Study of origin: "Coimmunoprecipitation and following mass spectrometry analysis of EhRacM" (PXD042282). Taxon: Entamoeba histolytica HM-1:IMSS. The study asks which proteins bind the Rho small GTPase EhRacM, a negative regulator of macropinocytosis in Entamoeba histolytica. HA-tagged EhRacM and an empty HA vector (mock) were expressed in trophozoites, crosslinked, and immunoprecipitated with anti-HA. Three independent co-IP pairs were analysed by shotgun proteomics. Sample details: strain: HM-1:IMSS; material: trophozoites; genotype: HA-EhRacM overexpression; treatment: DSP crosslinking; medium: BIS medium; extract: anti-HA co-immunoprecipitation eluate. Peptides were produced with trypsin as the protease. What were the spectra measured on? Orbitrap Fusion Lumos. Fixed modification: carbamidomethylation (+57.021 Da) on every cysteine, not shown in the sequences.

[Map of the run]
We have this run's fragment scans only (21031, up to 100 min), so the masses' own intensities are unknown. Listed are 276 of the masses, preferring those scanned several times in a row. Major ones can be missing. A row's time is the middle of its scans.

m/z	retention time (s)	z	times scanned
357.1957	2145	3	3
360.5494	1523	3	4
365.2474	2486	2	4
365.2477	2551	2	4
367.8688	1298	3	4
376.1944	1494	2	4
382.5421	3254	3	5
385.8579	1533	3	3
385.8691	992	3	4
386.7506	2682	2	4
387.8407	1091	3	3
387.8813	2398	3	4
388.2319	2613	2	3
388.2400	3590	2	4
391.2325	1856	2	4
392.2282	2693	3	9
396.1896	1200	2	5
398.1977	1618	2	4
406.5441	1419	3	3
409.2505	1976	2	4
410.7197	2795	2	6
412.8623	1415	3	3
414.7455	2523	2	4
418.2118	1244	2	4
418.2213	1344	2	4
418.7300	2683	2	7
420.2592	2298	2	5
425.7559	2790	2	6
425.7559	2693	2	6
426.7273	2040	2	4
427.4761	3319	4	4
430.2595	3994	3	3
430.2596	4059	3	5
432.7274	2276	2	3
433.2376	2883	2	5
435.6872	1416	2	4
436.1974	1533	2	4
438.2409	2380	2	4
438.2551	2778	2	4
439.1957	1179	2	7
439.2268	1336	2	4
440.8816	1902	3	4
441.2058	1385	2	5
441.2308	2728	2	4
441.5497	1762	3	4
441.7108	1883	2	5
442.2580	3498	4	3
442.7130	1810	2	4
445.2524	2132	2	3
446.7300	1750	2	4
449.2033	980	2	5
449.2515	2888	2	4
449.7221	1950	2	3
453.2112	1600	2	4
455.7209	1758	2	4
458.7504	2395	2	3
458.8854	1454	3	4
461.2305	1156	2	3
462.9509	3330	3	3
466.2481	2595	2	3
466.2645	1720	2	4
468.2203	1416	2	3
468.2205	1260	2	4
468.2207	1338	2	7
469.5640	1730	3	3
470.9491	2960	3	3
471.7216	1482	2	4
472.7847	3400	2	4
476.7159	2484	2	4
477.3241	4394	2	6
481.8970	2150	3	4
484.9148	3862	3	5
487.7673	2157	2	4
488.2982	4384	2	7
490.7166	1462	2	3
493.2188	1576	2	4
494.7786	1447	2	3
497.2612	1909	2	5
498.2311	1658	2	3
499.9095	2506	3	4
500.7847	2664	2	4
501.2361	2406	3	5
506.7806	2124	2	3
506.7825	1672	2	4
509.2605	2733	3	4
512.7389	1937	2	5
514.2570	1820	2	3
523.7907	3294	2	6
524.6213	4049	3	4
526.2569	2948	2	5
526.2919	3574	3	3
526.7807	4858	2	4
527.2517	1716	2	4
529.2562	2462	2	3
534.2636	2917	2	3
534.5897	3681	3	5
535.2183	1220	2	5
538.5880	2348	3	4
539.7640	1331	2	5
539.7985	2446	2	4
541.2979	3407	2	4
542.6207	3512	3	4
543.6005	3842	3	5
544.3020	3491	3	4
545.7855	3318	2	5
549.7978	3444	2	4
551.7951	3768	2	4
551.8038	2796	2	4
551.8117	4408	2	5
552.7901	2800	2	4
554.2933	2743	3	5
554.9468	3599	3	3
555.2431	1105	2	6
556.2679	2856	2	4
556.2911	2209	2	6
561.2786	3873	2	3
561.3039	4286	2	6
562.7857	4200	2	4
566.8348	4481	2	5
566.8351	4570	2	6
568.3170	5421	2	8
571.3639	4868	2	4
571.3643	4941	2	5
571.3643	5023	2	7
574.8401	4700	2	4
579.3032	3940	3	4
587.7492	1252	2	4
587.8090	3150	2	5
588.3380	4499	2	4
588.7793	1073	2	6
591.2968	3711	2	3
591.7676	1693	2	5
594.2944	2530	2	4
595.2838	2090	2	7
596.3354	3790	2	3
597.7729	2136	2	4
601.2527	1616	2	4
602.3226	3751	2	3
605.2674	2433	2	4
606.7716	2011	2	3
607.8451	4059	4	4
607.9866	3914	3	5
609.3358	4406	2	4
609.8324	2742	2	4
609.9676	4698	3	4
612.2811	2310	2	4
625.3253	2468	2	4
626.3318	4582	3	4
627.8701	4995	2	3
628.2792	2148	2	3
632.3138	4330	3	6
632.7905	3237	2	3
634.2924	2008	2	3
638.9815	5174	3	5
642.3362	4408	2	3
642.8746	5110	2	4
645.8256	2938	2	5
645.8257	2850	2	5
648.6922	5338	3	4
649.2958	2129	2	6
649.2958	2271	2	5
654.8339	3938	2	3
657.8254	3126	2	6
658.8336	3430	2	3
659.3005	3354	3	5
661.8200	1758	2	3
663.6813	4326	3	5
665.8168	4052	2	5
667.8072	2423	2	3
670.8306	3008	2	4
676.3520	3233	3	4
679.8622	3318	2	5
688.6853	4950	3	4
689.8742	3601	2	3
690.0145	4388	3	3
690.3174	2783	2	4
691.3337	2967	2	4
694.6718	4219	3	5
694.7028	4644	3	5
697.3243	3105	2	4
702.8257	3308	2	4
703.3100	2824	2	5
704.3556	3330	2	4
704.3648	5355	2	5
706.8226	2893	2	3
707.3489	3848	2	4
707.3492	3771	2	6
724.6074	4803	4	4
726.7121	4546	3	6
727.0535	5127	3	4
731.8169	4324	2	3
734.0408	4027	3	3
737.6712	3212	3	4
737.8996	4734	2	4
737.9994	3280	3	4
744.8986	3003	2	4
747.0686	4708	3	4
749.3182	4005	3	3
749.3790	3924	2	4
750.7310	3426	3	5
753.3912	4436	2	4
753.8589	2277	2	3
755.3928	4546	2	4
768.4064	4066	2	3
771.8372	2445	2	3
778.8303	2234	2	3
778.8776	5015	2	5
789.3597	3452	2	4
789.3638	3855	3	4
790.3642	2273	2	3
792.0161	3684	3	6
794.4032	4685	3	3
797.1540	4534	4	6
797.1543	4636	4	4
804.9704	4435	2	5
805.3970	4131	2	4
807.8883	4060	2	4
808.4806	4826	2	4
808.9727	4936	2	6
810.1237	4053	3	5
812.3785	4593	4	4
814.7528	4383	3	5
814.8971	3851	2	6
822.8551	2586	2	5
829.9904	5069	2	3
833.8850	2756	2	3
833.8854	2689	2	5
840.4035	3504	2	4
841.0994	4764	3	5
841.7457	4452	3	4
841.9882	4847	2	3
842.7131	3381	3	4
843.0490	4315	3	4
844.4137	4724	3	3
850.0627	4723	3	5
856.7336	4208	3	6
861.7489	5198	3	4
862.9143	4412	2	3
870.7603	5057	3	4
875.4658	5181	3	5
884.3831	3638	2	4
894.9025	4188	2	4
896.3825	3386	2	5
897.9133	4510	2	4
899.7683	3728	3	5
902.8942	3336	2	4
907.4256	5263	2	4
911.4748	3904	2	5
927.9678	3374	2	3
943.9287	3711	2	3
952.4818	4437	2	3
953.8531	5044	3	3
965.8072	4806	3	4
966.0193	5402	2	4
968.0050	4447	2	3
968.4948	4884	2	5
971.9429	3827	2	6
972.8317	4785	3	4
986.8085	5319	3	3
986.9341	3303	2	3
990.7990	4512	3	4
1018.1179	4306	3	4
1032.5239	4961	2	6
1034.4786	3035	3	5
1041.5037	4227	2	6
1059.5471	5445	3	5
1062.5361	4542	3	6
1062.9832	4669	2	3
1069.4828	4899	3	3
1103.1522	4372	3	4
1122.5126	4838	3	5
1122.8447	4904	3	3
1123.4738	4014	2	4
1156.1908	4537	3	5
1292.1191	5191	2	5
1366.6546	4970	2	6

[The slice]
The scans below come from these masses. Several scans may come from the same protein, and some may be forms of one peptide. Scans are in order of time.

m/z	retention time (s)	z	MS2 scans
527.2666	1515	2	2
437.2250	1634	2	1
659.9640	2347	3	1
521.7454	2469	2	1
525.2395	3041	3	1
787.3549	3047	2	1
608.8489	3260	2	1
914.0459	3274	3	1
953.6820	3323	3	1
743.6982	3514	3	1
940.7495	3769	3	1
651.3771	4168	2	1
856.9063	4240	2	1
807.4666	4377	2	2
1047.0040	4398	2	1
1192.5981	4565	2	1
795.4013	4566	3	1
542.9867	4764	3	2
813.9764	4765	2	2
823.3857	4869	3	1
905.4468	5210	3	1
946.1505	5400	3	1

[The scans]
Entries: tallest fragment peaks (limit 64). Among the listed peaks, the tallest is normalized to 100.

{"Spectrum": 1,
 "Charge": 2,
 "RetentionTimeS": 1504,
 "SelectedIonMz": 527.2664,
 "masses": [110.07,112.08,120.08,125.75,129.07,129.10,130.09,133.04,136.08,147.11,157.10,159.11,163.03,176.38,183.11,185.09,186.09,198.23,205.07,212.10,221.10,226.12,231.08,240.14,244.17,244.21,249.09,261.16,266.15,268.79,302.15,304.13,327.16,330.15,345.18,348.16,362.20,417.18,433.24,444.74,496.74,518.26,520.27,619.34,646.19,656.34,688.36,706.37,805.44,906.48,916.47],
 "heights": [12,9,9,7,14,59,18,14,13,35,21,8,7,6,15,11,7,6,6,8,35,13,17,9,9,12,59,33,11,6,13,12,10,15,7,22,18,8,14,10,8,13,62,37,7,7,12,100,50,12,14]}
Fragment assignments:
m/z 147.11: y(1)
m/z 261.16: y(2)
m/z 362.20: y(3)
m/z 433.24: y(4)
m/z 520.27: y(5)
m/z 619.34: y(6)
m/z 706.37: y(7)
m/z 805.44: y(8)
m/z 249.09: b(2)
m/z 348.16: b(3)
m/z 129.10: y(1)-H2O
m/z 130.09: y(1)-NH3
m/z 345.18: y(3)-NH3
m/z 688.36: y(7)-H2O
m/z 444.74: y(9)-H2O 2+
m/z 185.09: b(2)-CH4SO
m/z 231.08: b(2)-H2O
m/z 330.15: b(3)-H2O
m/z 417.18: b(4)-H2O
m/z 221.10: a(2)
m/z 518.26: prec-H2O 2+
Best hit: M(ox)TVSVSATNK
P(correct): 0.99
Protein: Uncharacterized protein (EHI_024530, C4M0J5)

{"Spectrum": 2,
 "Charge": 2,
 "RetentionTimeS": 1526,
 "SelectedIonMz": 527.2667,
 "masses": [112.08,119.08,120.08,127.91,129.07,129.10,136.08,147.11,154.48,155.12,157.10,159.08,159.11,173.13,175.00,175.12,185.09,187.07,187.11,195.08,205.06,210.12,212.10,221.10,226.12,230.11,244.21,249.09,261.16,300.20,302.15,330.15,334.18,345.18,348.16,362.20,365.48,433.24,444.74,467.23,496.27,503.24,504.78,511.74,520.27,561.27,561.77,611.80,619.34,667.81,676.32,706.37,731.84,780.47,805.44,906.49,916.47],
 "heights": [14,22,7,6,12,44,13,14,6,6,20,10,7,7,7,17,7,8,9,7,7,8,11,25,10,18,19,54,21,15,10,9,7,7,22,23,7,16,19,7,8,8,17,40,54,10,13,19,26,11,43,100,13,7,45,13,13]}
Same precursor as scan 1 and at about the same time. Shared peaks include that scan's y(1), y(2), y(3), y(4), y(5), y(6), y(7) and y(8).
Fragment assignments:
m/z 147.11: y(1)
m/z 261.16: y(2)
m/z 362.20: y(3)
m/z 433.24: y(4)
m/z 520.27: y(5)
m/z 619.34: y(6)
m/z 706.37: y(7)
m/z 805.44: y(8)
m/z 906.49: y(9)
m/z 249.09: b(2)
m/z 348.16: b(3)
m/z 129.10: y(1)-H2O
m/z 345.18: y(3)-NH3
m/z 444.74: y(9)-H2O 2+
m/z 185.09: b(2)-CH4SO
m/z 330.15: b(3)-H2O
m/z 221.10: a(2)
m/z 159.08: internal SA
m/z 159.11: internal VS-CO
m/z 187.11: internal VS
Best hit: M(ox)TVSVSATNK
P(correct): 0.99
Protein: Uncharacterized protein (EHI_024530, C4M0J5)

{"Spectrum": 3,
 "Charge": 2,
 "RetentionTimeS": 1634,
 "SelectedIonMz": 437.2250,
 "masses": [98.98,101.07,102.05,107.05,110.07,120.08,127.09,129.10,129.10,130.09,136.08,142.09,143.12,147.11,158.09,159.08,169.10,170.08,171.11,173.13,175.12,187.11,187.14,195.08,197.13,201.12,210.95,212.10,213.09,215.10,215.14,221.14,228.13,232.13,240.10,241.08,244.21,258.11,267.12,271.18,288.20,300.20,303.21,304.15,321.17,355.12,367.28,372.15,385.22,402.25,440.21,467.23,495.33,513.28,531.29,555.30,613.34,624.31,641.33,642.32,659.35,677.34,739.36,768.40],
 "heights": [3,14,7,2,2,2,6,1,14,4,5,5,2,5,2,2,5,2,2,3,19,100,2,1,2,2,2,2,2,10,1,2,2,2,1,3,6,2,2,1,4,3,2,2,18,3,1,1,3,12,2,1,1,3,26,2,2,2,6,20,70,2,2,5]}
Fragment assignments:
m/z 175.12: y(1)
m/z 288.20: y(2)
m/z 402.25: y(3)
m/z 531.29: y(4)
m/z 659.35: y(5)
m/z 215.10: b(2)
m/z 158.09: y(1)-NH3
m/z 271.18: y(2)-NH3
m/z 385.22: y(3)-NH3
m/z 513.28: y(4)-H2O
m/z 641.33: y(5)-H2O
m/z 642.32: y(5)-NH3
m/z 321.17: y(5)-H2O 2+
m/z 187.11: a(2)
m/z 228.13: internal VQ
m/z 240.10: internal QE-H2O
m/z 258.11: internal QE
m/z 372.15: internal QEN
m/z 101.07: imm. Q
m/z 102.05: imm. E
Best hit: DVQENIR
P(correct): 0.99
Protein: Protein transport protein SEC23 (EHI_008730, A0A8U0WPW4)

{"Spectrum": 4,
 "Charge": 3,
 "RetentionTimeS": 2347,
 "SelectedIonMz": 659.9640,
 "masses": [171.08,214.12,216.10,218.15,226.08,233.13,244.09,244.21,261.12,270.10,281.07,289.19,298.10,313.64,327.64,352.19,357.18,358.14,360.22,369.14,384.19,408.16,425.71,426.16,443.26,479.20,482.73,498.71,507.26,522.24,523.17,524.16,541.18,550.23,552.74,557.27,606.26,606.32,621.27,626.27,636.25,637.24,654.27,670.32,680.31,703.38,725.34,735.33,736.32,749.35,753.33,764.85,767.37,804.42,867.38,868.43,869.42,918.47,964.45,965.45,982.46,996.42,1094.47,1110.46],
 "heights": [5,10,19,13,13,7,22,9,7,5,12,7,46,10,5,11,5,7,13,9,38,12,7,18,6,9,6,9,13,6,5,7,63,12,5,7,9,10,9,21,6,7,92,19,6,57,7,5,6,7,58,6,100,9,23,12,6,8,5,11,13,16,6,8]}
Fragment assignments:
m/z 218.15: y(2)
m/z 289.19: y(3)
m/z 360.22: y(4)
m/z 507.26: y(5)
m/z 670.32: y(6)
m/z 767.37: y(7)
m/z 384.19: y(7) 2+
m/z 982.46: y(9)
m/z 298.10: b(2)
m/z 426.16: b(3)
m/z 541.18: b(4)
m/z 654.27: b(5)
m/z 327.64: b(5) 2+
m/z 753.33: b(6)
m/z 867.38: b(7)
m/z 996.42: b(8)
m/z 498.71: b(8) 2+
m/z 1110.46: b(9)
m/z 606.26: b(10) 2+
m/z 736.32: b(12) 2+
m/z 443.26: y(5)-CH4SO
m/z 606.32: y(6)-CH4SO
m/z 703.38: y(7)-CH4SO
m/z 352.19: y(7)-CH4SO 2+
m/z 804.42: y(8)-CH4SO
m/z 425.71: y(8)-H2O 2+
m/z 918.47: y(9)-CH4SO
m/z 964.45: y(9)-H2O
m/z 965.45: y(9)-NH3
m/z 482.73: y(9)-H2O 2+
m/z 1094.47: y(10)-NH3
m/z 523.17: b(4)-H2O
m/z 524.16: b(4)-NH3
m/z 636.25: b(5)-H2O
m/z 637.24: b(5)-NH3
m/z 735.33: b(6)-H2O
m/z 270.10: a(2)
m/z 626.27: a(5)
m/z 725.34: a(6)
m/z 214.12: internal VN
m/z 216.10: internal NT
m/z 233.13: internal PY-CO
m/z 244.09: internal QD
m/z 261.12: internal PY
m/z 357.18: internal QDI
m/z 358.14: internal NEN
m/z 408.16: internal PYM(ox)
m/z 479.20: internal PYM(ox)A
m/z 550.23: internal PYM(ox)AA
m/z 621.27: internal PYM(ox)AAA
Best hit: CHQDIVNENTPYM(ox)AAAK
P(correct): 0.99
Protein: Protein transport protein SEC23 (EHI_008730, A0A8U0WPW4)

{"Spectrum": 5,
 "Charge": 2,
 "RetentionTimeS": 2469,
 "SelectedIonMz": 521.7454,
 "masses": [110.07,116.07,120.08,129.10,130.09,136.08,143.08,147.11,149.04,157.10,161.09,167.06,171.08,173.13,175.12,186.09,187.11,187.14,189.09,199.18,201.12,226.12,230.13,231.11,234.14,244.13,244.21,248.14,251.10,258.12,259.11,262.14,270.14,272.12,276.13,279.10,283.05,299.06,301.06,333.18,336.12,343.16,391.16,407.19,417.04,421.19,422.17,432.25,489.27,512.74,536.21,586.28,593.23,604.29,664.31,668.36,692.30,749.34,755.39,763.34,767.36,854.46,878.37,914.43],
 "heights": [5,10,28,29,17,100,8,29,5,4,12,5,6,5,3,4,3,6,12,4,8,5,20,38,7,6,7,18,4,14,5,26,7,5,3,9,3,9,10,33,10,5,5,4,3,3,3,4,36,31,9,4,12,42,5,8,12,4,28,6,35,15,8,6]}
Fragment assignments:
m/z 147.11: y(1)
m/z 262.14: y(2)
m/z 333.18: y(3)
m/z 432.25: y(4)
m/z 489.27: y(5)
m/z 604.29: y(6)
m/z 767.36: y(7)
m/z 914.43: y(8)
m/z 276.13: b(2)
m/z 129.10: y(1)-H2O
m/z 130.09: y(1)-NH3
m/z 244.13: y(2)-H2O
m/z 586.28: y(6)-H2O
m/z 749.34: y(7)-H2O
m/z 258.12: b(2)-H2O
m/z 259.11: b(2)-NH3
m/z 421.19: b(3)-H2O
m/z 422.17: b(3)-NH3
m/z 536.21: b(4)-H2O
m/z 593.23: b(5)-H2O
m/z 692.30: b(6)-H2O
m/z 763.34: b(7)-H2O
m/z 878.37: b(8)-H2O
m/z 248.14: a(2)
m/z 512.74: prec-H2O 2+
m/z 157.10: internal GV
m/z 251.10: internal YD-CO
m/z 272.12: internal DGV
m/z 279.10: internal YD
m/z 336.12: internal YDG
m/z 343.16: internal DGVA
m/z 120.08: imm. F
m/z 136.08: imm. Y
Best hit: QFYDGVADK
P(correct): 0.99
Protein: Protein transport protein SEC23 (EHI_008730, A0A8U0WPW4)

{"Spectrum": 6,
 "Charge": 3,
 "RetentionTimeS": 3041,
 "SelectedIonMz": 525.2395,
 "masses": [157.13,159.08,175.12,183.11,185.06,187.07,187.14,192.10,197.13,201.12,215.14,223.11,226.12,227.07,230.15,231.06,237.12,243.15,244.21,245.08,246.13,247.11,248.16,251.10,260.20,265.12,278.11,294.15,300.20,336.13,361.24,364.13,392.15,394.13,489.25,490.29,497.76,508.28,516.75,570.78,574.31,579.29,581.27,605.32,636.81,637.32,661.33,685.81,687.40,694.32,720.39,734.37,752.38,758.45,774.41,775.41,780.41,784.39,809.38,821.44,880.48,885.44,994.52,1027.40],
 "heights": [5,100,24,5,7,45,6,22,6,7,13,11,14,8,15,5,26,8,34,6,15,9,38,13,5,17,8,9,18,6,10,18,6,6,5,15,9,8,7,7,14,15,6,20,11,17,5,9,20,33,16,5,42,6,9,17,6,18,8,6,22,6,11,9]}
Fragment assignments:
m/z 248.16: y(2)
m/z 361.24: y(3)
m/z 490.29: y(4)
m/z 605.32: y(5)
m/z 752.38: y(6)
m/z 880.48: y(7)
m/z 994.52: y(8)
m/z 497.76: y(8) 2+
m/z 579.29: y(9) 2+
m/z 636.81: y(10) 2+
m/z 694.32: y(11) 2+
m/z 187.07: b(2)
m/z 230.15: y(2)-H2O
m/z 734.37: y(6)-H2O
m/z 489.25: y(8)-NH3 2+
m/z 570.78: y(9)-NH3 2+
m/z 685.81: y(11)-NH3 2+
m/z 159.08: a(2)
m/z 187.14: internal LT-CO
m/z 197.13: internal LT-H2O
m/z 215.14: internal LT
m/z 227.07: internal ED-H2O
m/z 231.06: internal DD
m/z 243.15: internal NK
m/z 245.08: internal ED
m/z 278.11: internal YN
m/z 392.15: internal FDE
m/z 394.13: internal DDY
Best hit: GEDDYNKFDELTK
P(correct): 0.99
Protein: Uncharacterized protein (EHI_024530, C4M0J5)

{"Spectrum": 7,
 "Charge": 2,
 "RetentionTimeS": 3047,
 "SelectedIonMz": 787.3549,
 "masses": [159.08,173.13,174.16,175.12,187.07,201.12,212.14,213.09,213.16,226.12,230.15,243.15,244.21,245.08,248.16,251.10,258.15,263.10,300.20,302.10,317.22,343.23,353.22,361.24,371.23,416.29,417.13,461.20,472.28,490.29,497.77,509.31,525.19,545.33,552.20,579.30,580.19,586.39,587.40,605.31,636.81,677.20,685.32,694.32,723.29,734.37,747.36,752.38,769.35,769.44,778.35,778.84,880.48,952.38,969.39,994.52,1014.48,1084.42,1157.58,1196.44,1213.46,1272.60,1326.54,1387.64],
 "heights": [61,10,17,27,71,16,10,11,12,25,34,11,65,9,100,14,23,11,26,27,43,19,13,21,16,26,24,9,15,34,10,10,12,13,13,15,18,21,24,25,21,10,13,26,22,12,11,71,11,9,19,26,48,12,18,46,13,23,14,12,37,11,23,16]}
The same neutral mass as scan 6, in a different charge state and at about the same time. The peaks in common include scan 6's y(5), y(6), y(7), y(8), y(8) 2+, y(9) 2+, y(10) 2+ and y(11) 2+.
Fragment assignments:
m/z 248.16: y(2)
m/z 361.24: y(3)
m/z 490.29: y(4)
m/z 605.31: y(5)
m/z 752.38: y(6)
m/z 880.48: y(7)
m/z 994.52: y(8)
m/z 497.77: y(8) 2+
m/z 1157.58: y(9)
m/z 579.30: y(9) 2+
m/z 1272.60: y(10)
m/z 636.81: y(10) 2+
m/z 1387.64: y(11)
m/z 694.32: y(11) 2+
m/z 187.07: b(2)
m/z 302.10: b(3)
m/z 417.13: b(4)
m/z 580.19: b(5)
m/z 969.39: b(8)
m/z 1084.42: b(9)
m/z 1213.46: b(10)
m/z 1326.54: b(11)
m/z 230.15: y(2)-H2O
m/z 343.23: y(3)-H2O
m/z 472.28: y(4)-H2O
m/z 734.37: y(6)-H2O
m/z 685.32: y(11)-H2O 2+
m/z 677.20: b(6)-NH3
m/z 1196.44: b(10)-NH3
m/z 159.08: a(2)
m/z 552.20: a(5)
m/z 778.35: prec-H2O 2+
m/z 778.84: prec-NH3 2+
m/z 243.15: internal NK
m/z 245.08: internal ED
m/z 263.10: internal FD
Best hit: GEDDYNKFDELTK
P(correct): 0.99
Protein: Uncharacterized protein (EHI_024530, C4M0J5)

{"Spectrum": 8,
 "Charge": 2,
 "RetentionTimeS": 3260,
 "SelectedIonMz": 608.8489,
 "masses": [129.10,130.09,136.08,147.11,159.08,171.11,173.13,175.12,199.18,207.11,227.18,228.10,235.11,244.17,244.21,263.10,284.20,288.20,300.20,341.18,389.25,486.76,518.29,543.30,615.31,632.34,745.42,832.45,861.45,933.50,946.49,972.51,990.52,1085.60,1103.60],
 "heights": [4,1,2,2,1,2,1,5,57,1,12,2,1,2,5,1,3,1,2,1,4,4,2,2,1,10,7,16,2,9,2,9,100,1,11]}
Fragment assignments:
m/z 175.12: y(1)
m/z 288.20: y(2)
m/z 389.25: y(3)
m/z 518.29: y(4)
m/z 632.34: y(5)
m/z 745.42: y(6)
m/z 832.45: y(7)
m/z 933.50: y(8)
m/z 990.52: y(9)
m/z 1103.60: y(10)
m/z 227.18: b(2)
m/z 284.20: b(3)
m/z 615.31: y(5)-NH3
m/z 972.51: y(9)-H2O
m/z 486.76: y(9)-H2O 2+
m/z 1085.60: y(10)-H2O
m/z 543.30: y(10)-H2O 2+
m/z 199.18: a(2)
m/z 159.08: internal GT
m/z 171.11: internal IG
Best hit: IIGTSLNETLR
P(correct): 0.99
Protein: Protein transport protein SEC23 (EHI_008730, A0A8U0WPW4)

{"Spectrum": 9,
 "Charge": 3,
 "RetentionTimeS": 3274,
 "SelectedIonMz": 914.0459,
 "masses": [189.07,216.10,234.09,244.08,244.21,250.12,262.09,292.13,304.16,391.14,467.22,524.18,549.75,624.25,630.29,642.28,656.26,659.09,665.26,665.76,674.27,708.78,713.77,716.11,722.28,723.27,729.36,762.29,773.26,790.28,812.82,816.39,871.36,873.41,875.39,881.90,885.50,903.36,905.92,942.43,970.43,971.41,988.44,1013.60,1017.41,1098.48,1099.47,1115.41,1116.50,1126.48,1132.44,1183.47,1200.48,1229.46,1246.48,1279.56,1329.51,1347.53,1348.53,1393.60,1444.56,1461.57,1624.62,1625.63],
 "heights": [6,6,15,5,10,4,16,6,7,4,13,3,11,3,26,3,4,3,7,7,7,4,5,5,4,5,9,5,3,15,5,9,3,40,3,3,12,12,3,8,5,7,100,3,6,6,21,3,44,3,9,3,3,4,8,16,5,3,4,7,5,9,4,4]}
Fragment assignments:
m/z 304.16: y(2)
m/z 467.22: y(3)
m/z 630.29: y(4)
m/z 729.36: y(5)
m/z 816.39: y(6)
m/z 873.41: y(7)
m/z 988.44: y(8)
m/z 1116.50: y(9)
m/z 1279.56: y(10)
m/z 1393.60: y(11)
m/z 262.09: b(2)
m/z 524.18: b(4)
m/z 790.28: b(6)
m/z 903.36: b(7)
m/z 1017.41: b(8)
m/z 1132.44: b(9)
m/z 1246.48: b(10)
m/z 1347.53: b(11)
m/z 674.27: b(11) 2+
m/z 1461.57: b(12)
m/z 1624.62: b(13)
m/z 812.82: b(13) 2+
m/z 970.43: y(8)-H2O
m/z 971.41: y(8)-NH3
m/z 1098.48: y(9)-H2O
m/z 1099.47: y(9)-NH3
m/z 549.75: y(9)-H2O 2+
m/z 244.08: b(2)-H2O
m/z 391.14: b(3)-H2O
m/z 1115.41: b(9)-NH3
m/z 1229.46: b(10)-NH3
m/z 1329.51: b(11)-H2O
m/z 665.26: b(11)-H2O 2+
m/z 665.76: b(11)-NH3 2+
m/z 722.28: b(12)-H2O 2+
m/z 234.09: a(2)
m/z 762.29: a(6)
m/z 216.10: internal NT
m/z 292.13: internal YQ
m/z 1348.53: b(11) iso1
m/z 1625.63: b(13) iso1
Best hit: CTFDEHINDNTNYQN(deam)GSVYYER
P(correct): 0.99
Protein: Uncharacterized protein (EHI_024530, C4M0J5)

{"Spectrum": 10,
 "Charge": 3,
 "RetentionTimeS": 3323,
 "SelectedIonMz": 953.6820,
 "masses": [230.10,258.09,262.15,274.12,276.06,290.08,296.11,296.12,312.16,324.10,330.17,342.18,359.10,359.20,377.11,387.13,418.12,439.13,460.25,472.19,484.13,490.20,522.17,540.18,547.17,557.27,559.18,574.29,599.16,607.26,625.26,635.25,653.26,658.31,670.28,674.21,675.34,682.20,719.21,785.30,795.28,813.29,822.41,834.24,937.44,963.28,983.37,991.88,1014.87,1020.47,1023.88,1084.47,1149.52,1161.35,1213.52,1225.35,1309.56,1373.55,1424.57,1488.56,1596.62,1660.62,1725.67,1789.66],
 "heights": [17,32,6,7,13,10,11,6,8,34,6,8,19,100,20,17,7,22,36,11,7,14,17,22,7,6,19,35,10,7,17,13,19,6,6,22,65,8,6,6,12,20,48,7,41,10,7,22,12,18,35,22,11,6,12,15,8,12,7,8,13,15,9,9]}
Fragment assignments:
m/z 262.15: y(2)
m/z 359.20: y(3)
m/z 460.25: y(4)
m/z 574.29: y(5)
m/z 675.34: y(6)
m/z 822.41: y(7)
m/z 937.44: y(8)
m/z 1084.47: y(9)
m/z 1213.52: y(10)
m/z 607.26: y(10) 2+
m/z 1373.55: y(11)
m/z 1488.56: y(12)
m/z 1660.62: y(14)
m/z 1789.66: y(15)
m/z 1023.88: y(17) 2+
m/z 324.10: b(2)
m/z 439.13: b(3)
m/z 540.18: b(4)
m/z 653.26: b(5)
m/z 813.29: b(6)
m/z 342.18: y(3)-NH3
m/z 557.27: y(5)-NH3
m/z 658.31: y(6)-NH3
m/z 1020.47: y(9)-CH4SO
m/z 1149.52: y(10)-CH4SO
m/z 1309.56: y(11)-CH4SO
m/z 1424.57: y(12)-CH4SO
m/z 1596.62: y(14)-CH4SO
m/z 1725.67: y(15)-CH4SO
m/z 991.88: y(17)-CH4SO 2+
m/z 1014.87: y(17)-H2O 2+
m/z 522.17: b(4)-H2O
m/z 635.25: b(5)-H2O
m/z 795.28: b(6)-H2O
m/z 296.11: a(2)
m/z 625.26: a(5)
m/z 785.30: a(6)
m/z 230.10: internal CP-CO
m/z 258.09: internal CP
m/z 274.12: internal LC
m/z 276.06: internal CD
m/z 290.08: internal CE
m/z 312.16: internal DTL-H2O
m/z 330.17: internal DTL
m/z 359.10: internal CDT-H2O
m/z 377.11: internal CDT
m/z 387.13: internal PCE
m/z 418.12: internal CPC
m/z 490.20: internal CDTL
m/z 547.17: internal CPCE
m/z 559.18: internal PCEGD
m/z 674.21: internal PCEGDD
Best hit: YCDTLCPCEGDDCEM(ox)DFTNTPSR
P(correct): 0.99
Protein: Uncharacterized protein (EHI_024530, C4M0J5)

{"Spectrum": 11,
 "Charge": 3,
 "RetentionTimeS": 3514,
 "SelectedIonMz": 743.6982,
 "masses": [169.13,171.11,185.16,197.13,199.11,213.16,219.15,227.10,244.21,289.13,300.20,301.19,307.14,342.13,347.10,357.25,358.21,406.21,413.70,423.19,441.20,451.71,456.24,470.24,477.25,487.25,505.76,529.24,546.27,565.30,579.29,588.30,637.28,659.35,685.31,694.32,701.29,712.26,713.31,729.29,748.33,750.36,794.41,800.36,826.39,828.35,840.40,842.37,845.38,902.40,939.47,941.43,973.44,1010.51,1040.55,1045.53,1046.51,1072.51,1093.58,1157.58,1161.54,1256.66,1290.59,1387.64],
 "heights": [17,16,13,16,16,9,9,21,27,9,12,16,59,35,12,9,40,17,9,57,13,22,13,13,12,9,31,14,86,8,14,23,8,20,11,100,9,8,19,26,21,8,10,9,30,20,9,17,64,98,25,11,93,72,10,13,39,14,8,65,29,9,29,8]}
Fragment assignments:
m/z 301.19: y(3)
m/z 358.21: y(4)
m/z 487.25: y(5)
m/z 588.30: y(6)
m/z 748.33: y(7)
m/z 845.38: y(8)
m/z 423.19: y(8) 2+
m/z 902.40: y(9)
m/z 451.71: y(9) 2+
m/z 973.44: y(10)
m/z 1072.51: y(11)
m/z 171.11: b(2)
m/z 713.31: b(7)
m/z 826.39: b(8)
m/z 413.70: b(8) 2+
m/z 939.47: b(9)
m/z 470.24: b(9) 2+
m/z 1010.51: b(10)
m/z 505.76: b(10) 2+
m/z 1157.58: b(11)
m/z 579.29: b(11) 2+
m/z 1256.66: b(12)
m/z 828.35: y(8)-NH3
m/z 1093.58: b(11)-CH4SO
Best hit: AVNM(ox)SGHIIAFVAGPCTEGPGK
P(correct): 0.99
Protein: Protein transport protein SEC23 (EHI_008730, A0A8U0WPW4)

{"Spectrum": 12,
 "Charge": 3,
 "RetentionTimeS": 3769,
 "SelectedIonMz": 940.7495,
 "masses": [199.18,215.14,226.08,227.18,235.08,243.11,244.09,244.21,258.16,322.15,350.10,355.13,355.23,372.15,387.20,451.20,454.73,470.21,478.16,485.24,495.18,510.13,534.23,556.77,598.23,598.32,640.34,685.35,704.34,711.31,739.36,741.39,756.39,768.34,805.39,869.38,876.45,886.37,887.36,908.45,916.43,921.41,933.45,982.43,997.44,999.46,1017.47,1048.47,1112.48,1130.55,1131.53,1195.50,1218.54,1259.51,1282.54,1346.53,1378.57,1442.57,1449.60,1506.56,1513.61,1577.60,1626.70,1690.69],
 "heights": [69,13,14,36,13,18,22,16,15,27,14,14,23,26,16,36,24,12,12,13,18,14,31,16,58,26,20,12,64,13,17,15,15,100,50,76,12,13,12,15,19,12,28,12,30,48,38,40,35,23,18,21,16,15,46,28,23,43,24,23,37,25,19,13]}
Fragment assignments:
m/z 598.23: y(4)
m/z 711.31: y(5)
m/z 768.34: y(6)
m/z 869.38: y(7)
m/z 997.44: y(8)
m/z 1112.48: y(9)
m/z 1259.51: y(10)
m/z 1346.53: y(11)
m/z 1506.56: y(12)
m/z 1577.60: y(13)
m/z 1690.69: y(14)
m/z 227.18: b(2)
m/z 355.23: b(3)
m/z 598.32: b(5)
m/z 685.35: b(6)
m/z 756.39: b(7)
m/z 916.43: b(8)
m/z 1017.47: b(9)
m/z 1130.55: b(10)
m/z 1195.50: y(10)-CH4SO
m/z 1282.54: y(11)-CH4SO
m/z 1442.57: y(12)-CH4SO
m/z 1513.61: y(13)-CH4SO
m/z 1626.70: y(14)-CH4SO
m/z 739.36: b(7)-NH3
m/z 999.46: b(9)-H2O
m/z 199.18: a(2)
m/z 215.14: internal TI
m/z 226.08: internal NE-H2O
m/z 235.08: internal SM(ox)
m/z 243.11: internal QN
m/z 244.09: internal NE
m/z 350.10: internal SM(ox)D
m/z 372.15: internal QNE
m/z 478.16: internal SM(ox)DQ
m/z 485.24: internal IQNE
m/z 510.13: internal CSM(ox)D
Best hit: LIQNESACTILACSM(ox)DQTGLMEM(diox)R
P(correct): 0.55
Not ruled out: LIQNESACTILACSM(ox)DQTGLM(diox)EMR 0.35
These differ only in where the modification sits.
Protein: Protein transport protein SEC23 (EHI_008730, A0A8U0WPW4)

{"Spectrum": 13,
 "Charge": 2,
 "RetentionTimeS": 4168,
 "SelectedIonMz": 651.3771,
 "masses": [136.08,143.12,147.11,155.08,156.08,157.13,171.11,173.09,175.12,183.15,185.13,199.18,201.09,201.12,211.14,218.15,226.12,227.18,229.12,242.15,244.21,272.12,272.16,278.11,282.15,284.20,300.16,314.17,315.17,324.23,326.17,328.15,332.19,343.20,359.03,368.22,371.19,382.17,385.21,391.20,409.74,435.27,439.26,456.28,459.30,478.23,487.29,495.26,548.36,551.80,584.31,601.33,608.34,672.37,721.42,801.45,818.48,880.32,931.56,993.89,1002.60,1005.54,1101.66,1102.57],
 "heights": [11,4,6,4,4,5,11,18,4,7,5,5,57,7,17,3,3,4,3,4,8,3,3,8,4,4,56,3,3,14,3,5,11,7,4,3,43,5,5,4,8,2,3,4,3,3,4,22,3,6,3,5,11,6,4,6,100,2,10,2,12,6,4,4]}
Fragment assignments:
m/z 147.11: y(1)
m/z 218.15: y(2)
m/z 332.19: y(3)
m/z 495.26: y(4)
m/z 608.34: y(5)
m/z 721.42: y(6)
m/z 818.48: y(7)
m/z 409.74: y(7) 2+
m/z 931.56: y(8)
m/z 1002.60: y(9)
m/z 1101.66: y(10)
m/z 201.09: b(2)
m/z 300.16: b(3)
m/z 371.19: b(4)
m/z 201.12: y(2)-NH3
m/z 315.17: y(3)-NH3
m/z 478.23: y(4)-NH3
m/z 801.45: y(7)-NH3
m/z 282.15: b(3)-H2O
m/z 173.09: a(2)
m/z 272.16: a(3)
m/z 343.20: a(4)
m/z 143.12: internal VA-CO
m/z 157.13: internal AI-CO
m/z 171.11: internal VA
m/z 183.15: internal IP-CO
m/z 185.13: internal AI
m/z 199.18: internal LI-CO
m/z 211.14: internal IP
m/z 227.18: internal LI
m/z 229.12: internal EV
m/z 278.11: internal YN
m/z 284.20: internal VAI
m/z 324.23: internal IPL
m/z 391.20: internal IYN
m/z 487.29: internal PLIY
m/z 601.33: internal PLIYN
m/z 672.37: internal PLIYNA
m/z 136.08: imm. Y
Best hit: AEVAIPLIYNAK
P(correct): 0.99
Protein: Uncharacterized protein (EHI_024530, C4M0J5)

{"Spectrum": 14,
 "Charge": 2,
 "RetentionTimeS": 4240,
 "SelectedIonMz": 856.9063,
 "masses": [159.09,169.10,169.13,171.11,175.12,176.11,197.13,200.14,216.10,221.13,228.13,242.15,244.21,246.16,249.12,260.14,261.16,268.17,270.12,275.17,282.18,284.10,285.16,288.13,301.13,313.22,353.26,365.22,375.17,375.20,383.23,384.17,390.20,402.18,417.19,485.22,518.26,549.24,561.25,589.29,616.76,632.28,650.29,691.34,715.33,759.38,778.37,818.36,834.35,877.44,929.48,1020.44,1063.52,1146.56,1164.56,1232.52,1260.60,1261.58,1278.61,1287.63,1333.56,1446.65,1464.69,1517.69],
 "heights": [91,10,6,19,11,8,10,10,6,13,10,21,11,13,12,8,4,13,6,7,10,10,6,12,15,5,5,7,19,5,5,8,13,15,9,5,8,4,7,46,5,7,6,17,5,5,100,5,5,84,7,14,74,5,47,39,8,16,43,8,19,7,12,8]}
Fragment assignments:
m/z 175.12: y(1)
m/z 246.16: y(2)
m/z 375.20: y(3)
m/z 691.34: y(6)
m/z 778.37: y(7)
m/z 877.44: y(8)
m/z 1063.52: y(9)
m/z 1164.56: y(10)
m/z 1278.61: y(11)
m/z 1464.69: y(12)
m/z 249.12: b(2)
m/z 549.24: b(4)
m/z 650.29: b(5)
m/z 1146.56: y(10)-H2O
m/z 1260.60: y(11)-H2O
m/z 1261.58: y(11)-NH3
m/z 417.19: b(3)-H2O
m/z 632.28: b(5)-H2O
m/z 818.36: b(6)-H2O
m/z 221.13: a(2)
m/z 216.10: internal NT
m/z 260.14: internal TW-CO
m/z 270.12: internal TW-H2O
m/z 288.13: internal TW
m/z 301.13: internal WN
m/z 384.17: internal TWN-H2O
m/z 402.18: internal TWN
m/z 159.09: imm. W
Best hit: FTWNTWVSTSQEAR
P(correct): 0.99
Protein: Protein transport protein SEC23 (EHI_008730, A0A8U0WPW4)

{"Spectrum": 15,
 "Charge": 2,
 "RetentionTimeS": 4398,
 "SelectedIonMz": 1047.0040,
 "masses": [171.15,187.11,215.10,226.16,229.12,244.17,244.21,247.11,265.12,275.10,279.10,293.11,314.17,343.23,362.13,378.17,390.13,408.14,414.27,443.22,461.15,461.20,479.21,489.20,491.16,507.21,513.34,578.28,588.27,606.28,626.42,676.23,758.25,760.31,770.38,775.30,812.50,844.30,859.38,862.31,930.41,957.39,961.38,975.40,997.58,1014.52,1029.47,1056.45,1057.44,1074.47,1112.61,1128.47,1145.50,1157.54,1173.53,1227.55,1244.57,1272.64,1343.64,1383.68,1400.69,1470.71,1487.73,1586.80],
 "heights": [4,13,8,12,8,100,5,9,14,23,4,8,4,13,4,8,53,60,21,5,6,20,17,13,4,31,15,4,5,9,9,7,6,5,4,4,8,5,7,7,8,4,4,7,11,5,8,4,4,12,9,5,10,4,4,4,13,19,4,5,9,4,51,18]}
Fragment assignments:
m/z 244.17: y(2)
m/z 343.23: y(3)
m/z 414.27: y(4)
m/z 513.34: y(5)
m/z 626.42: y(6)
m/z 812.50: y(7)
m/z 997.58: y(9)
m/z 1112.61: y(10)
m/z 1272.64: y(11)
m/z 1400.69: y(12)
m/z 1487.73: y(13)
m/z 1586.80: y(14)
m/z 293.11: b(2)
m/z 408.14: b(3)
m/z 507.21: b(4)
m/z 606.28: b(5)
m/z 226.16: y(2)-H2O
m/z 1383.68: y(12)-NH3
m/z 1470.71: y(13)-NH3
m/z 275.10: b(2)-H2O
m/z 390.13: b(3)-H2O
m/z 489.20: b(4)-H2O
m/z 588.27: b(5)-H2O
m/z 265.12: a(2)
m/z 479.21: a(4)
m/z 578.28: a(5)
m/z 187.11: internal VS
m/z 215.10: internal DV
m/z 279.10: internal YD
m/z 314.17: internal DVV
m/z 378.17: internal YDV
m/z 461.15: internal QCDG
m/z 491.16: internal SQCD
Best hit: EYDVVSQCDGQWLVAVPK
P(correct): 0.99
Protein: Uncharacterized protein (EHI_024530, C4M0J5)

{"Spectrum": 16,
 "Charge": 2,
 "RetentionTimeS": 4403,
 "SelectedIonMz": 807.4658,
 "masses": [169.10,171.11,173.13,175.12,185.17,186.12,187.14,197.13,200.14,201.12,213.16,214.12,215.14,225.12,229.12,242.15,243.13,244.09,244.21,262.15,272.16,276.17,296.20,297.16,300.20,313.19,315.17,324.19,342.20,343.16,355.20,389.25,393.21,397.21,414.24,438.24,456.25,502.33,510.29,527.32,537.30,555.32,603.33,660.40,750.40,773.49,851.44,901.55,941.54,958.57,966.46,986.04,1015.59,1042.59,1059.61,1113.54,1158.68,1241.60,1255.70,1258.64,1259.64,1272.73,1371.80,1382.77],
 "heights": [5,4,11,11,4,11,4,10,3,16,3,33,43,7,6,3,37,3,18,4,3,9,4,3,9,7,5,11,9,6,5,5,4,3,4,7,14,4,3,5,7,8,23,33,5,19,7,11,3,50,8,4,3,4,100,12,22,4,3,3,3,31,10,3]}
Fragment assignments:
m/z 175.12: y(1)
m/z 276.17: y(2)
m/z 389.25: y(3)
m/z 502.33: y(4)
m/z 660.40: y(6)
m/z 773.49: y(7)
m/z 901.55: y(8)
m/z 958.57: y(9)
m/z 1059.61: y(10)
m/z 1158.68: y(11)
m/z 1272.73: y(12)
m/z 1371.80: y(13)
m/z 243.13: b(2)
m/z 342.20: b(3)
m/z 456.25: b(4)
m/z 555.32: b(5)
m/z 941.54: y(9)-NH3
m/z 1042.59: y(10)-NH3
m/z 1255.70: y(12)-NH3
m/z 225.12: b(2)-H2O
m/z 324.19: b(3)-H2O
m/z 438.24: b(4)-H2O
m/z 537.30: b(5)-H2O
m/z 215.14: a(2)
m/z 527.32: a(5)
m/z 171.11: internal IG
m/z 173.13: internal VT-CO
m/z 185.17: internal IV-CO
m/z 186.12: internal VN-CO
m/z 201.12: internal VT
m/z 213.16: internal IV
m/z 214.12: internal VN
m/z 242.15: internal QI
m/z 272.16: internal IGT
m/z 297.16: internal NVT-H2O
m/z 313.19: internal VNV
m/z 315.17: internal NVT
m/z 414.24: internal VNVT
Best hit: EIVNVTGQIGTLITR
P(correct): 0.99
Protein: Uncharacterized protein (EHI_024530, C4M0J5)

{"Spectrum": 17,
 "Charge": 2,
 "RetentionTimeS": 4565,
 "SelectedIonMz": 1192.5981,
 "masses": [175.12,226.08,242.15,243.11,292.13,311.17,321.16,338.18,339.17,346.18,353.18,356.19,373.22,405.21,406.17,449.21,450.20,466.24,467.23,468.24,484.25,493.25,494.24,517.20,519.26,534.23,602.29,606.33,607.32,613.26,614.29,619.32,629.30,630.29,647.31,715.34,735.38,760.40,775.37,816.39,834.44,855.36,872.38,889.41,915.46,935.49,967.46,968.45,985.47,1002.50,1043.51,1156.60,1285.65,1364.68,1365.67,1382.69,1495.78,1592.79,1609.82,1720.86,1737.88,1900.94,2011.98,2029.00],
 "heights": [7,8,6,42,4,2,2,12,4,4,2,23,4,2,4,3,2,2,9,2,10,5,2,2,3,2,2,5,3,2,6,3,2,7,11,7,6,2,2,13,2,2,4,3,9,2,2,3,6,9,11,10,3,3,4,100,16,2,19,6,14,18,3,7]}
Fragment assignments:
m/z 175.12: y(1)
m/z 338.18: y(2)
m/z 467.23: y(3)
m/z 614.29: y(4)
m/z 715.34: y(5)
m/z 816.39: y(6)
m/z 915.46: y(7)
m/z 1043.51: y(8)
m/z 1156.60: y(9)
m/z 1285.65: y(10)
m/z 1382.69: y(11)
m/z 1495.78: y(12)
m/z 1609.82: y(13)
m/z 1737.88: y(14)
m/z 1900.94: y(15)
m/z 2029.00: y(16)
m/z 243.11: b(2)
m/z 356.19: b(3)
m/z 484.25: b(4)
m/z 647.31: b(5)
m/z 775.37: b(6)
m/z 889.41: b(7)
m/z 1002.50: b(8)
m/z 321.16: y(2)-NH3
m/z 449.21: y(3)-H2O
m/z 450.20: y(3)-NH3
m/z 1364.68: y(11)-H2O
m/z 1365.67: y(11)-NH3
m/z 1592.79: y(13)-NH3
m/z 1720.86: y(14)-NH3
m/z 2011.98: y(16)-NH3
m/z 226.08: b(2)-NH3
m/z 339.17: b(3)-NH3
m/z 466.24: b(4)-H2O
m/z 629.30: b(5)-H2O
m/z 630.29: b(5)-NH3
m/z 872.38: b(7)-NH3
m/z 985.47: b(8)-NH3
m/z 619.32: a(5)
m/z 242.15: internal QL
m/z 292.13: internal QY
m/z 405.21: internal LQY
m/z 406.17: internal YQN
m/z 519.26: internal YQNL
m/z 534.23: internal QYQN
Best hit: NQLQYQNLPELQVTTFEYR
P(correct): 0.99
Protein: Protein transport protein SEC23 (EHI_008730, A0A8U0WPW4)

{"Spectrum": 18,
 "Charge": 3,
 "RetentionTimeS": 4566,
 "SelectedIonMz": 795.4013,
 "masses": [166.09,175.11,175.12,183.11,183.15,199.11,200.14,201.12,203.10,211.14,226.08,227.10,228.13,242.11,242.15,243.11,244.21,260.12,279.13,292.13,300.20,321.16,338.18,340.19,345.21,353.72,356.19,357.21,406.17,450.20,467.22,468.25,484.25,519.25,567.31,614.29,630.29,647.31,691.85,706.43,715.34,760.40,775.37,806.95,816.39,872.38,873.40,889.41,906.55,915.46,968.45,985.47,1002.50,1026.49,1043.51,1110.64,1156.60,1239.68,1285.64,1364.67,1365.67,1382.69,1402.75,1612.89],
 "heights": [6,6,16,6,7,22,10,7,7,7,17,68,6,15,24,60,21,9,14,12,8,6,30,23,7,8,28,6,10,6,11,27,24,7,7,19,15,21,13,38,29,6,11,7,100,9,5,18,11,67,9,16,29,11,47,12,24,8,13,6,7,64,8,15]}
Same neutral mass as scan 17, in a different charge state and at about the same time. The peaks in common include scan 17's y(4), y(5), y(6), y(7), y(8), y(9), y(10) and y(11).
Fragment assignments:
m/z 175.12: y(1)
m/z 338.18: y(2)
m/z 467.22: y(3)
m/z 614.29: y(4)
m/z 715.34: y(5)
m/z 816.39: y(6)
m/z 915.46: y(7)
m/z 1043.51: y(8)
m/z 1156.60: y(9)
m/z 1285.64: y(10)
m/z 1382.69: y(11)
m/z 691.85: y(11) 2+
m/z 243.11: b(2)
m/z 356.19: b(3)
m/z 484.25: b(4)
m/z 647.31: b(5)
m/z 775.37: b(6)
m/z 889.41: b(7)
m/z 1002.50: b(8)
m/z 321.16: y(2)-NH3
m/z 450.20: y(3)-NH3
m/z 1026.49: y(8)-NH3
m/z 1364.67: y(11)-H2O
m/z 1365.67: y(11)-NH3
m/z 226.08: b(2)-NH3
m/z 630.29: b(5)-NH3
m/z 872.38: b(7)-NH3
m/z 985.47: b(8)-NH3
m/z 175.11: internal TT-CO
m/z 183.11: internal VT-H2O
m/z 183.15: internal LP-CO
m/z 199.11: internal PE-CO
m/z 200.14: internal NL-CO
m/z 201.12: internal VT
m/z 203.10: internal TT
m/z 211.14: internal LP
m/z 227.10: internal PE
m/z 228.13: internal NL
m/z 242.15: internal QL
m/z 292.13: internal QY
m/z 340.19: internal LPE
m/z 406.17: internal YQN
m/z 468.25: internal PELQ
m/z 519.25: internal YQNL
m/z 567.31: internal PELQV
Best hit: NQLQYQNLPELQVTTFEYR
P(correct): 0.99
Protein: Protein transport protein SEC23 (EHI_008730, A0A8U0WPW4)

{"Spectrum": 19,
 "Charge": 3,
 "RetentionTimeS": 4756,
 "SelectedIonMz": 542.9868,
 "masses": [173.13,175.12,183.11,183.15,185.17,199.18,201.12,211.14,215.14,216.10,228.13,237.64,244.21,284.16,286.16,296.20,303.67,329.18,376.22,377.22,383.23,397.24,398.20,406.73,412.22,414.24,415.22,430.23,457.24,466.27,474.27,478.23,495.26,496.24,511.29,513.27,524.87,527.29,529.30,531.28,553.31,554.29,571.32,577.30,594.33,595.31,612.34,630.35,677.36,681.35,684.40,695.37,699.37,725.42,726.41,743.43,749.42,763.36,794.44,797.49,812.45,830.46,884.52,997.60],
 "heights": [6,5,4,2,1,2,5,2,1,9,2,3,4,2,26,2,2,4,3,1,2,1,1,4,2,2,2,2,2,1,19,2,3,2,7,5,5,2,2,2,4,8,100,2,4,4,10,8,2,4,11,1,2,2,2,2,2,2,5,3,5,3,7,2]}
Fragment assignments:
m/z 175.12: y(1)
m/z 377.22: y(3)
m/z 474.27: y(4)
m/z 237.64: y(4) 2+
m/z 571.32: y(5)
m/z 286.16: y(5) 2+
m/z 684.40: y(6)
m/z 797.49: y(7)
m/z 884.52: y(8)
m/z 997.60: y(9)
m/z 216.10: b(2)
m/z 329.18: b(3)
m/z 430.23: b(4)
m/z 531.28: b(5)
m/z 630.35: b(6)
m/z 743.43: b(7)
m/z 830.46: b(8)
m/z 457.24: y(4)-NH3
m/z 553.31: y(5)-H2O
m/z 554.29: y(5)-NH3
m/z 412.22: b(4)-H2O
m/z 513.27: b(5)-H2O
m/z 612.34: b(6)-H2O
m/z 725.42: b(7)-H2O
m/z 812.45: b(8)-H2O
m/z 173.13: internal TV-CO
m/z 183.11: internal TV-H2O
m/z 183.15: internal LP-CO
m/z 201.12: internal TV
m/z 211.14: internal LP
m/z 215.14: internal LT
m/z 228.13: internal NL
Best hit: TNLTTVISLLPPTTR
P(correct): 0.99
Protein: Protein transport protein SEC23 (EHI_008730, A0A8U0WPW4)

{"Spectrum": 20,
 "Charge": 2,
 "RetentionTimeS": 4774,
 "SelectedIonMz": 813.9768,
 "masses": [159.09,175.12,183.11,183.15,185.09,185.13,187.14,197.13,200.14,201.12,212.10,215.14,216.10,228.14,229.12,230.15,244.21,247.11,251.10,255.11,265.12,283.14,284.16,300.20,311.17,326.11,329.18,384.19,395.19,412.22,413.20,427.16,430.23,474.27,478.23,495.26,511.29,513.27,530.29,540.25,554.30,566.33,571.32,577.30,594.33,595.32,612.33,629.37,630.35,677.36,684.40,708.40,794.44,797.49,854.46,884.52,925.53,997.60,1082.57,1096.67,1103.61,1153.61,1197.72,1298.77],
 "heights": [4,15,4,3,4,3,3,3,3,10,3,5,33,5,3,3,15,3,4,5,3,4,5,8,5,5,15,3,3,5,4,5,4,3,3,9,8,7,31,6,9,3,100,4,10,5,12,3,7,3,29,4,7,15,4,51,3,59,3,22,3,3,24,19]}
Same neutral mass as scan 19, at another charge and at about the same time. Shared peaks include that scan's b(6), y(1), y(4), y(5), y(6), y(7), y(8) and y(9).
Fragment assignments:
m/z 175.12: y(1)
m/z 474.27: y(4)
m/z 571.32: y(5)
m/z 684.40: y(6)
m/z 797.49: y(7)
m/z 884.52: y(8)
m/z 997.60: y(9)
m/z 1096.67: y(10)
m/z 1197.72: y(11)
m/z 1298.77: y(12)
m/z 216.10: b(2)
m/z 329.18: b(3)
m/z 430.23: b(4)
m/z 630.35: b(6)
m/z 554.30: y(5)-NH3
m/z 311.17: b(3)-H2O
m/z 412.22: b(4)-H2O
m/z 413.20: b(4)-NH3
m/z 513.27: b(5)-H2O
m/z 612.33: b(6)-H2O
m/z 925.53: b(9)-H2O
m/z 183.11: internal TV-H2O
m/z 187.14: internal LT-CO
m/z 197.13: internal LT-H2O
m/z 200.14: internal NL-CO
m/z 201.12: internal TV
m/z 215.14: internal LT
m/z 228.14: internal NL
Best hit: TNLTTVISLLPPTTR
P(correct): 0.99
Protein: Protein transport protein SEC23 (EHI_008730, A0A8U0WPW4)

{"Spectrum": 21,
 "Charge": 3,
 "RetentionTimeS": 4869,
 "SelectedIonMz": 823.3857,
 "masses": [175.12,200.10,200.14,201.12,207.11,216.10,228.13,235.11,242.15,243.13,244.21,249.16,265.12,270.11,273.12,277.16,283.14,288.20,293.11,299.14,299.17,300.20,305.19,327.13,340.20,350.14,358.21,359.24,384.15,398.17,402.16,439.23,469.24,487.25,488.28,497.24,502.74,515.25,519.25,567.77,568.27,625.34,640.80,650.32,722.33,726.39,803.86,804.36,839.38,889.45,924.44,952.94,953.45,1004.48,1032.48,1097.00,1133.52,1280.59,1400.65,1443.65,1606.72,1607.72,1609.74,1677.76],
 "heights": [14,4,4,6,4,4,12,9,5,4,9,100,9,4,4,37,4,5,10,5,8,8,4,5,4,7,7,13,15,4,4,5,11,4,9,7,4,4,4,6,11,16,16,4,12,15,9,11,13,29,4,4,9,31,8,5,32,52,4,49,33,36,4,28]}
Fragment assignments:
m/z 175.12: y(1)
m/z 288.20: y(2)
m/z 359.24: y(3)
m/z 488.28: y(4)
m/z 625.34: y(5)
m/z 726.39: y(6)
m/z 889.45: y(7)
m/z 1004.48: y(8)
m/z 502.74: y(8) 2+
m/z 1133.52: y(9)
m/z 1280.59: y(10)
m/z 640.80: y(10) 2+
m/z 1443.65: y(11)
m/z 722.33: y(11) 2+
m/z 1606.72: y(12)
m/z 803.86: y(12) 2+
m/z 1677.76: y(13)
m/z 839.38: y(13) 2+
m/z 924.44: y(15) 2+
m/z 952.94: y(16) 2+
m/z 277.16: b(2)
m/z 249.16: a(2)
m/z 207.11: internal AY-CO
m/z 216.10: internal GTG
m/z 228.13: internal GGI
m/z 235.11: internal AY
m/z 242.15: internal GIA
m/z 265.12: internal YT
m/z 273.12: internal GTGG
m/z 293.11: internal YE
m/z 299.14: internal YY-CO
m/z 299.17: internal GGIA
m/z 327.13: internal YY
m/z 350.14: internal YEG
m/z 398.17: internal AYY
m/z 804.36: y(12) 2+ iso1
m/z 953.45: y(16) 2+ iso1
m/z 1607.72: y(12) iso1
Best hit: LYEGTGGIAYYFEDYTHEALR
P(correct): 0.99
Protein: Protein transport protein SEC23 (EHI_008730, A0A8U0WPW4)

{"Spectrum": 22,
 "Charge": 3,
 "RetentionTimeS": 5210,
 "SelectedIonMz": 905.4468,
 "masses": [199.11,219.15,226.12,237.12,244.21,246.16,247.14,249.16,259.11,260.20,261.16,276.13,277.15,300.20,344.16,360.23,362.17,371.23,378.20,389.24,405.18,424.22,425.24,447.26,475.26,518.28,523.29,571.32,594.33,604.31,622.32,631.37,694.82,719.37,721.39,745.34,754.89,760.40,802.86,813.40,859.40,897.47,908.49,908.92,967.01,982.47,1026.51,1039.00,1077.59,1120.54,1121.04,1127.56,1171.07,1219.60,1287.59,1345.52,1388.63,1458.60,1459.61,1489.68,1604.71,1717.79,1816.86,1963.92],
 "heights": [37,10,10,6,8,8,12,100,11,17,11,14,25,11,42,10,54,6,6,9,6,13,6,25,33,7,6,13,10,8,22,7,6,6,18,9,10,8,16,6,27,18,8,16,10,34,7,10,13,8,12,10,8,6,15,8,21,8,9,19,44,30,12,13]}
Fragment assignments:
m/z 260.20: y(2)
m/z 389.24: y(3)
m/z 518.28: y(4)
m/z 631.37: y(5)
m/z 760.40: y(6)
m/z 897.47: y(7)
m/z 1026.51: y(8)
m/z 1127.56: y(9)
m/z 1287.59: y(10)
m/z 1388.63: y(11)
m/z 694.82: y(11) 2+
m/z 1489.68: y(12)
m/z 745.34: y(12) 2+
m/z 1604.71: y(13)
m/z 802.86: y(13) 2+
m/z 1717.79: y(14)
m/z 859.40: y(14) 2+
m/z 1816.86: y(15)
m/z 1963.92: y(16)
m/z 982.47: y(16) 2+
m/z 1039.00: y(17) 2+
m/z 1120.54: y(18) 2+
m/z 1171.07: y(19) 2+
m/z 1219.60: y(20) 2+
m/z 813.40: y(20) 3+
m/z 277.15: b(2)
m/z 475.26: b(4)
m/z 371.23: y(3)-H2O
m/z 249.16: a(2)
m/z 447.26: a(4)
m/z 199.11: internal PT
m/z 219.15: internal FV-CO
m/z 247.14: internal FV
m/z 261.16: internal IF
m/z 344.16: internal PTY-H2O
m/z 360.23: internal IFV
m/z 362.17: internal PTY
m/z 378.20: internal TYI
m/z 424.22: internal YIF
m/z 523.29: internal YIFV
m/z 622.32: internal PTYIF
m/z 721.39: internal PTYIFV
m/z 1121.04: y(18) 2+ iso1
Best hit: YIPTYIFVIDTTCTEHELEELK
P(correct): 0.99
Protein: Protein transport protein SEC23 (EHI_008730, A0A8U0WPW4)

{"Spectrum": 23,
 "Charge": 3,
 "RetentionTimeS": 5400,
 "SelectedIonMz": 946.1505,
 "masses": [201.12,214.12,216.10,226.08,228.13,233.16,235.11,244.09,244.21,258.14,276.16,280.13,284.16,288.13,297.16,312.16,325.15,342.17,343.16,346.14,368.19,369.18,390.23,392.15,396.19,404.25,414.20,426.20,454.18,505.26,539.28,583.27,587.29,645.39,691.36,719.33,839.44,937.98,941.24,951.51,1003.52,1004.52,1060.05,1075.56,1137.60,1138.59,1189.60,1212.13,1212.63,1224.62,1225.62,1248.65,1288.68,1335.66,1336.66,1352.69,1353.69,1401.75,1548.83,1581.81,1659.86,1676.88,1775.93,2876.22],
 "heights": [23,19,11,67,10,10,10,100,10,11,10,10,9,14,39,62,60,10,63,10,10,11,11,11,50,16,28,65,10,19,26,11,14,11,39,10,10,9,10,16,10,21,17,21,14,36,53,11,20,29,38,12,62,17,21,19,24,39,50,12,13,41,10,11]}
Fragment assignments:
m/z 276.16: y(2)
m/z 404.25: y(3)
m/z 645.39: y(5)
m/z 1004.52: y(8)
m/z 1075.56: y(9)
m/z 1189.60: y(10)
m/z 1288.68: y(11)
m/z 1401.75: y(12)
m/z 1548.83: y(13)
m/z 1676.88: y(14)
m/z 1775.93: y(15)
m/z 1138.59: y(20) 2+
m/z 1212.13: y(21) 2+
m/z 244.09: b(2)
m/z 343.16: b(3)
m/z 414.20: b(4)
m/z 719.33: b(7)
m/z 258.14: y(2)-H2O
m/z 1659.86: y(14)-NH3
m/z 226.08: b(2)-H2O
m/z 325.15: b(3)-H2O
m/z 396.19: b(4)-H2O
m/z 1336.66: b(24)-H2O 2+
m/z 216.10: a(2)
m/z 214.12: internal NV
m/z 228.13: internal VQ
m/z 235.11: internal FS
m/z 342.17: internal NVQ
m/z 1212.63: y(21) 2+ iso1
Best hit: ENVAFSALDNVQFIVNATEEQLKEK
P(correct): 0.99
Protein: Uncharacterized protein (EHI_024530, C4M0J5)

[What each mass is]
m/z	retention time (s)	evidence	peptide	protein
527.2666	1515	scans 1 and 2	M(ox)TVSVSATNK	Uncharacterized protein (C4M0J5)
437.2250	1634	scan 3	DVQENIR	Protein transport protein SEC23 (A0A8U0WPW4)
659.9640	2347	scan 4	CHQDIVNENTPYM(ox)AAAK	Protein transport protein SEC23 (A0A8U0WPW4)
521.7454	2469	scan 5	QFYDGVADK	Protein transport protein SEC23 (A0A8U0WPW4)
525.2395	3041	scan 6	GEDDYNKFDELTK	Uncharacterized protein (C4M0J5)
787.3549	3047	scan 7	GEDDYNKFDELTK	Uncharacterized protein (C4M0J5)
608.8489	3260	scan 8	IIGTSLNETLR	Protein transport protein SEC23 (A0A8U0WPW4)
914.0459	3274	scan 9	CTFDEHINDNTNYQN(deam)GSVYYER	Uncharacterized protein (C4M0J5)
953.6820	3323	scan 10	YCDTLCPCEGDDCEM(ox)DFTNTPSR	Uncharacterized protein (C4M0J5)
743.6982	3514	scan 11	AVNM(ox)SGHIIAFVAGPCTEGPGK	Protein transport protein SEC23 (A0A8U0WPW4)
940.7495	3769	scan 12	LIQNESACTILACSM(ox)DQTGLMEM(diox)R (site uncertain)	Protein transport protein SEC23 (A0A8U0WPW4)
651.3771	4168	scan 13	AEVAIPLIYNAK	Uncharacterized protein (C4M0J5)
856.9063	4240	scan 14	FTWNTWVSTSQEAR	Protein transport protein SEC23 (A0A8U0WPW4)
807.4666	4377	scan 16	EIVNVTGQIGTLITR	Uncharacterized protein (C4M0J5)
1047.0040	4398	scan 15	EYDVVSQCDGQWLVAVPK	Uncharacterized protein (C4M0J5)
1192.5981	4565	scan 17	NQLQYQNLPELQVTTFEYR	Protein transport protein SEC23 (A0A8U0WPW4)
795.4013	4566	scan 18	NQLQYQNLPELQVTTFEYR	Protein transport protein SEC23 (A0A8U0WPW4)
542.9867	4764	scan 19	TNLTTVISLLPPTTR	Protein transport protein SEC23 (A0A8U0WPW4)
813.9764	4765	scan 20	TNLTTVISLLPPTTR	Protein transport protein SEC23 (A0A8U0WPW4)
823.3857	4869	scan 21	LYEGTGGIAYYFEDYTHEALR	Protein transport protein SEC23 (A0A8U0WPW4)
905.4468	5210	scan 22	YIPTYIFVIDTTCTEHELEELK	Protein transport protein SEC23 (A0A8U0WPW4)
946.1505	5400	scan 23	ENVAFSALDNVQFIVNATEEQLKEK	Uncharacterized protein (C4M0J5)

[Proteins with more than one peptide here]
- Scans 1, 2, 6, 7, 9, 10, 13, 15, 16 and 23: 8 peptides of Uncharacterized protein (EHI_024530, C4M0J5). These scans cover residues 15-74, 187-223, 229-256 and 318-330 of its 330 residues.
- Scans 3, 4, 5, 8, 11, 12, 14, 17, 18, 19, 20, 21 and 22: 11 peptides of Protein transport protein SEC23 (EHI_008730, A0A8U0WPW4). These scans cover residues 14-27, 84-146, 244-326 and 328-348 of its 721 residues.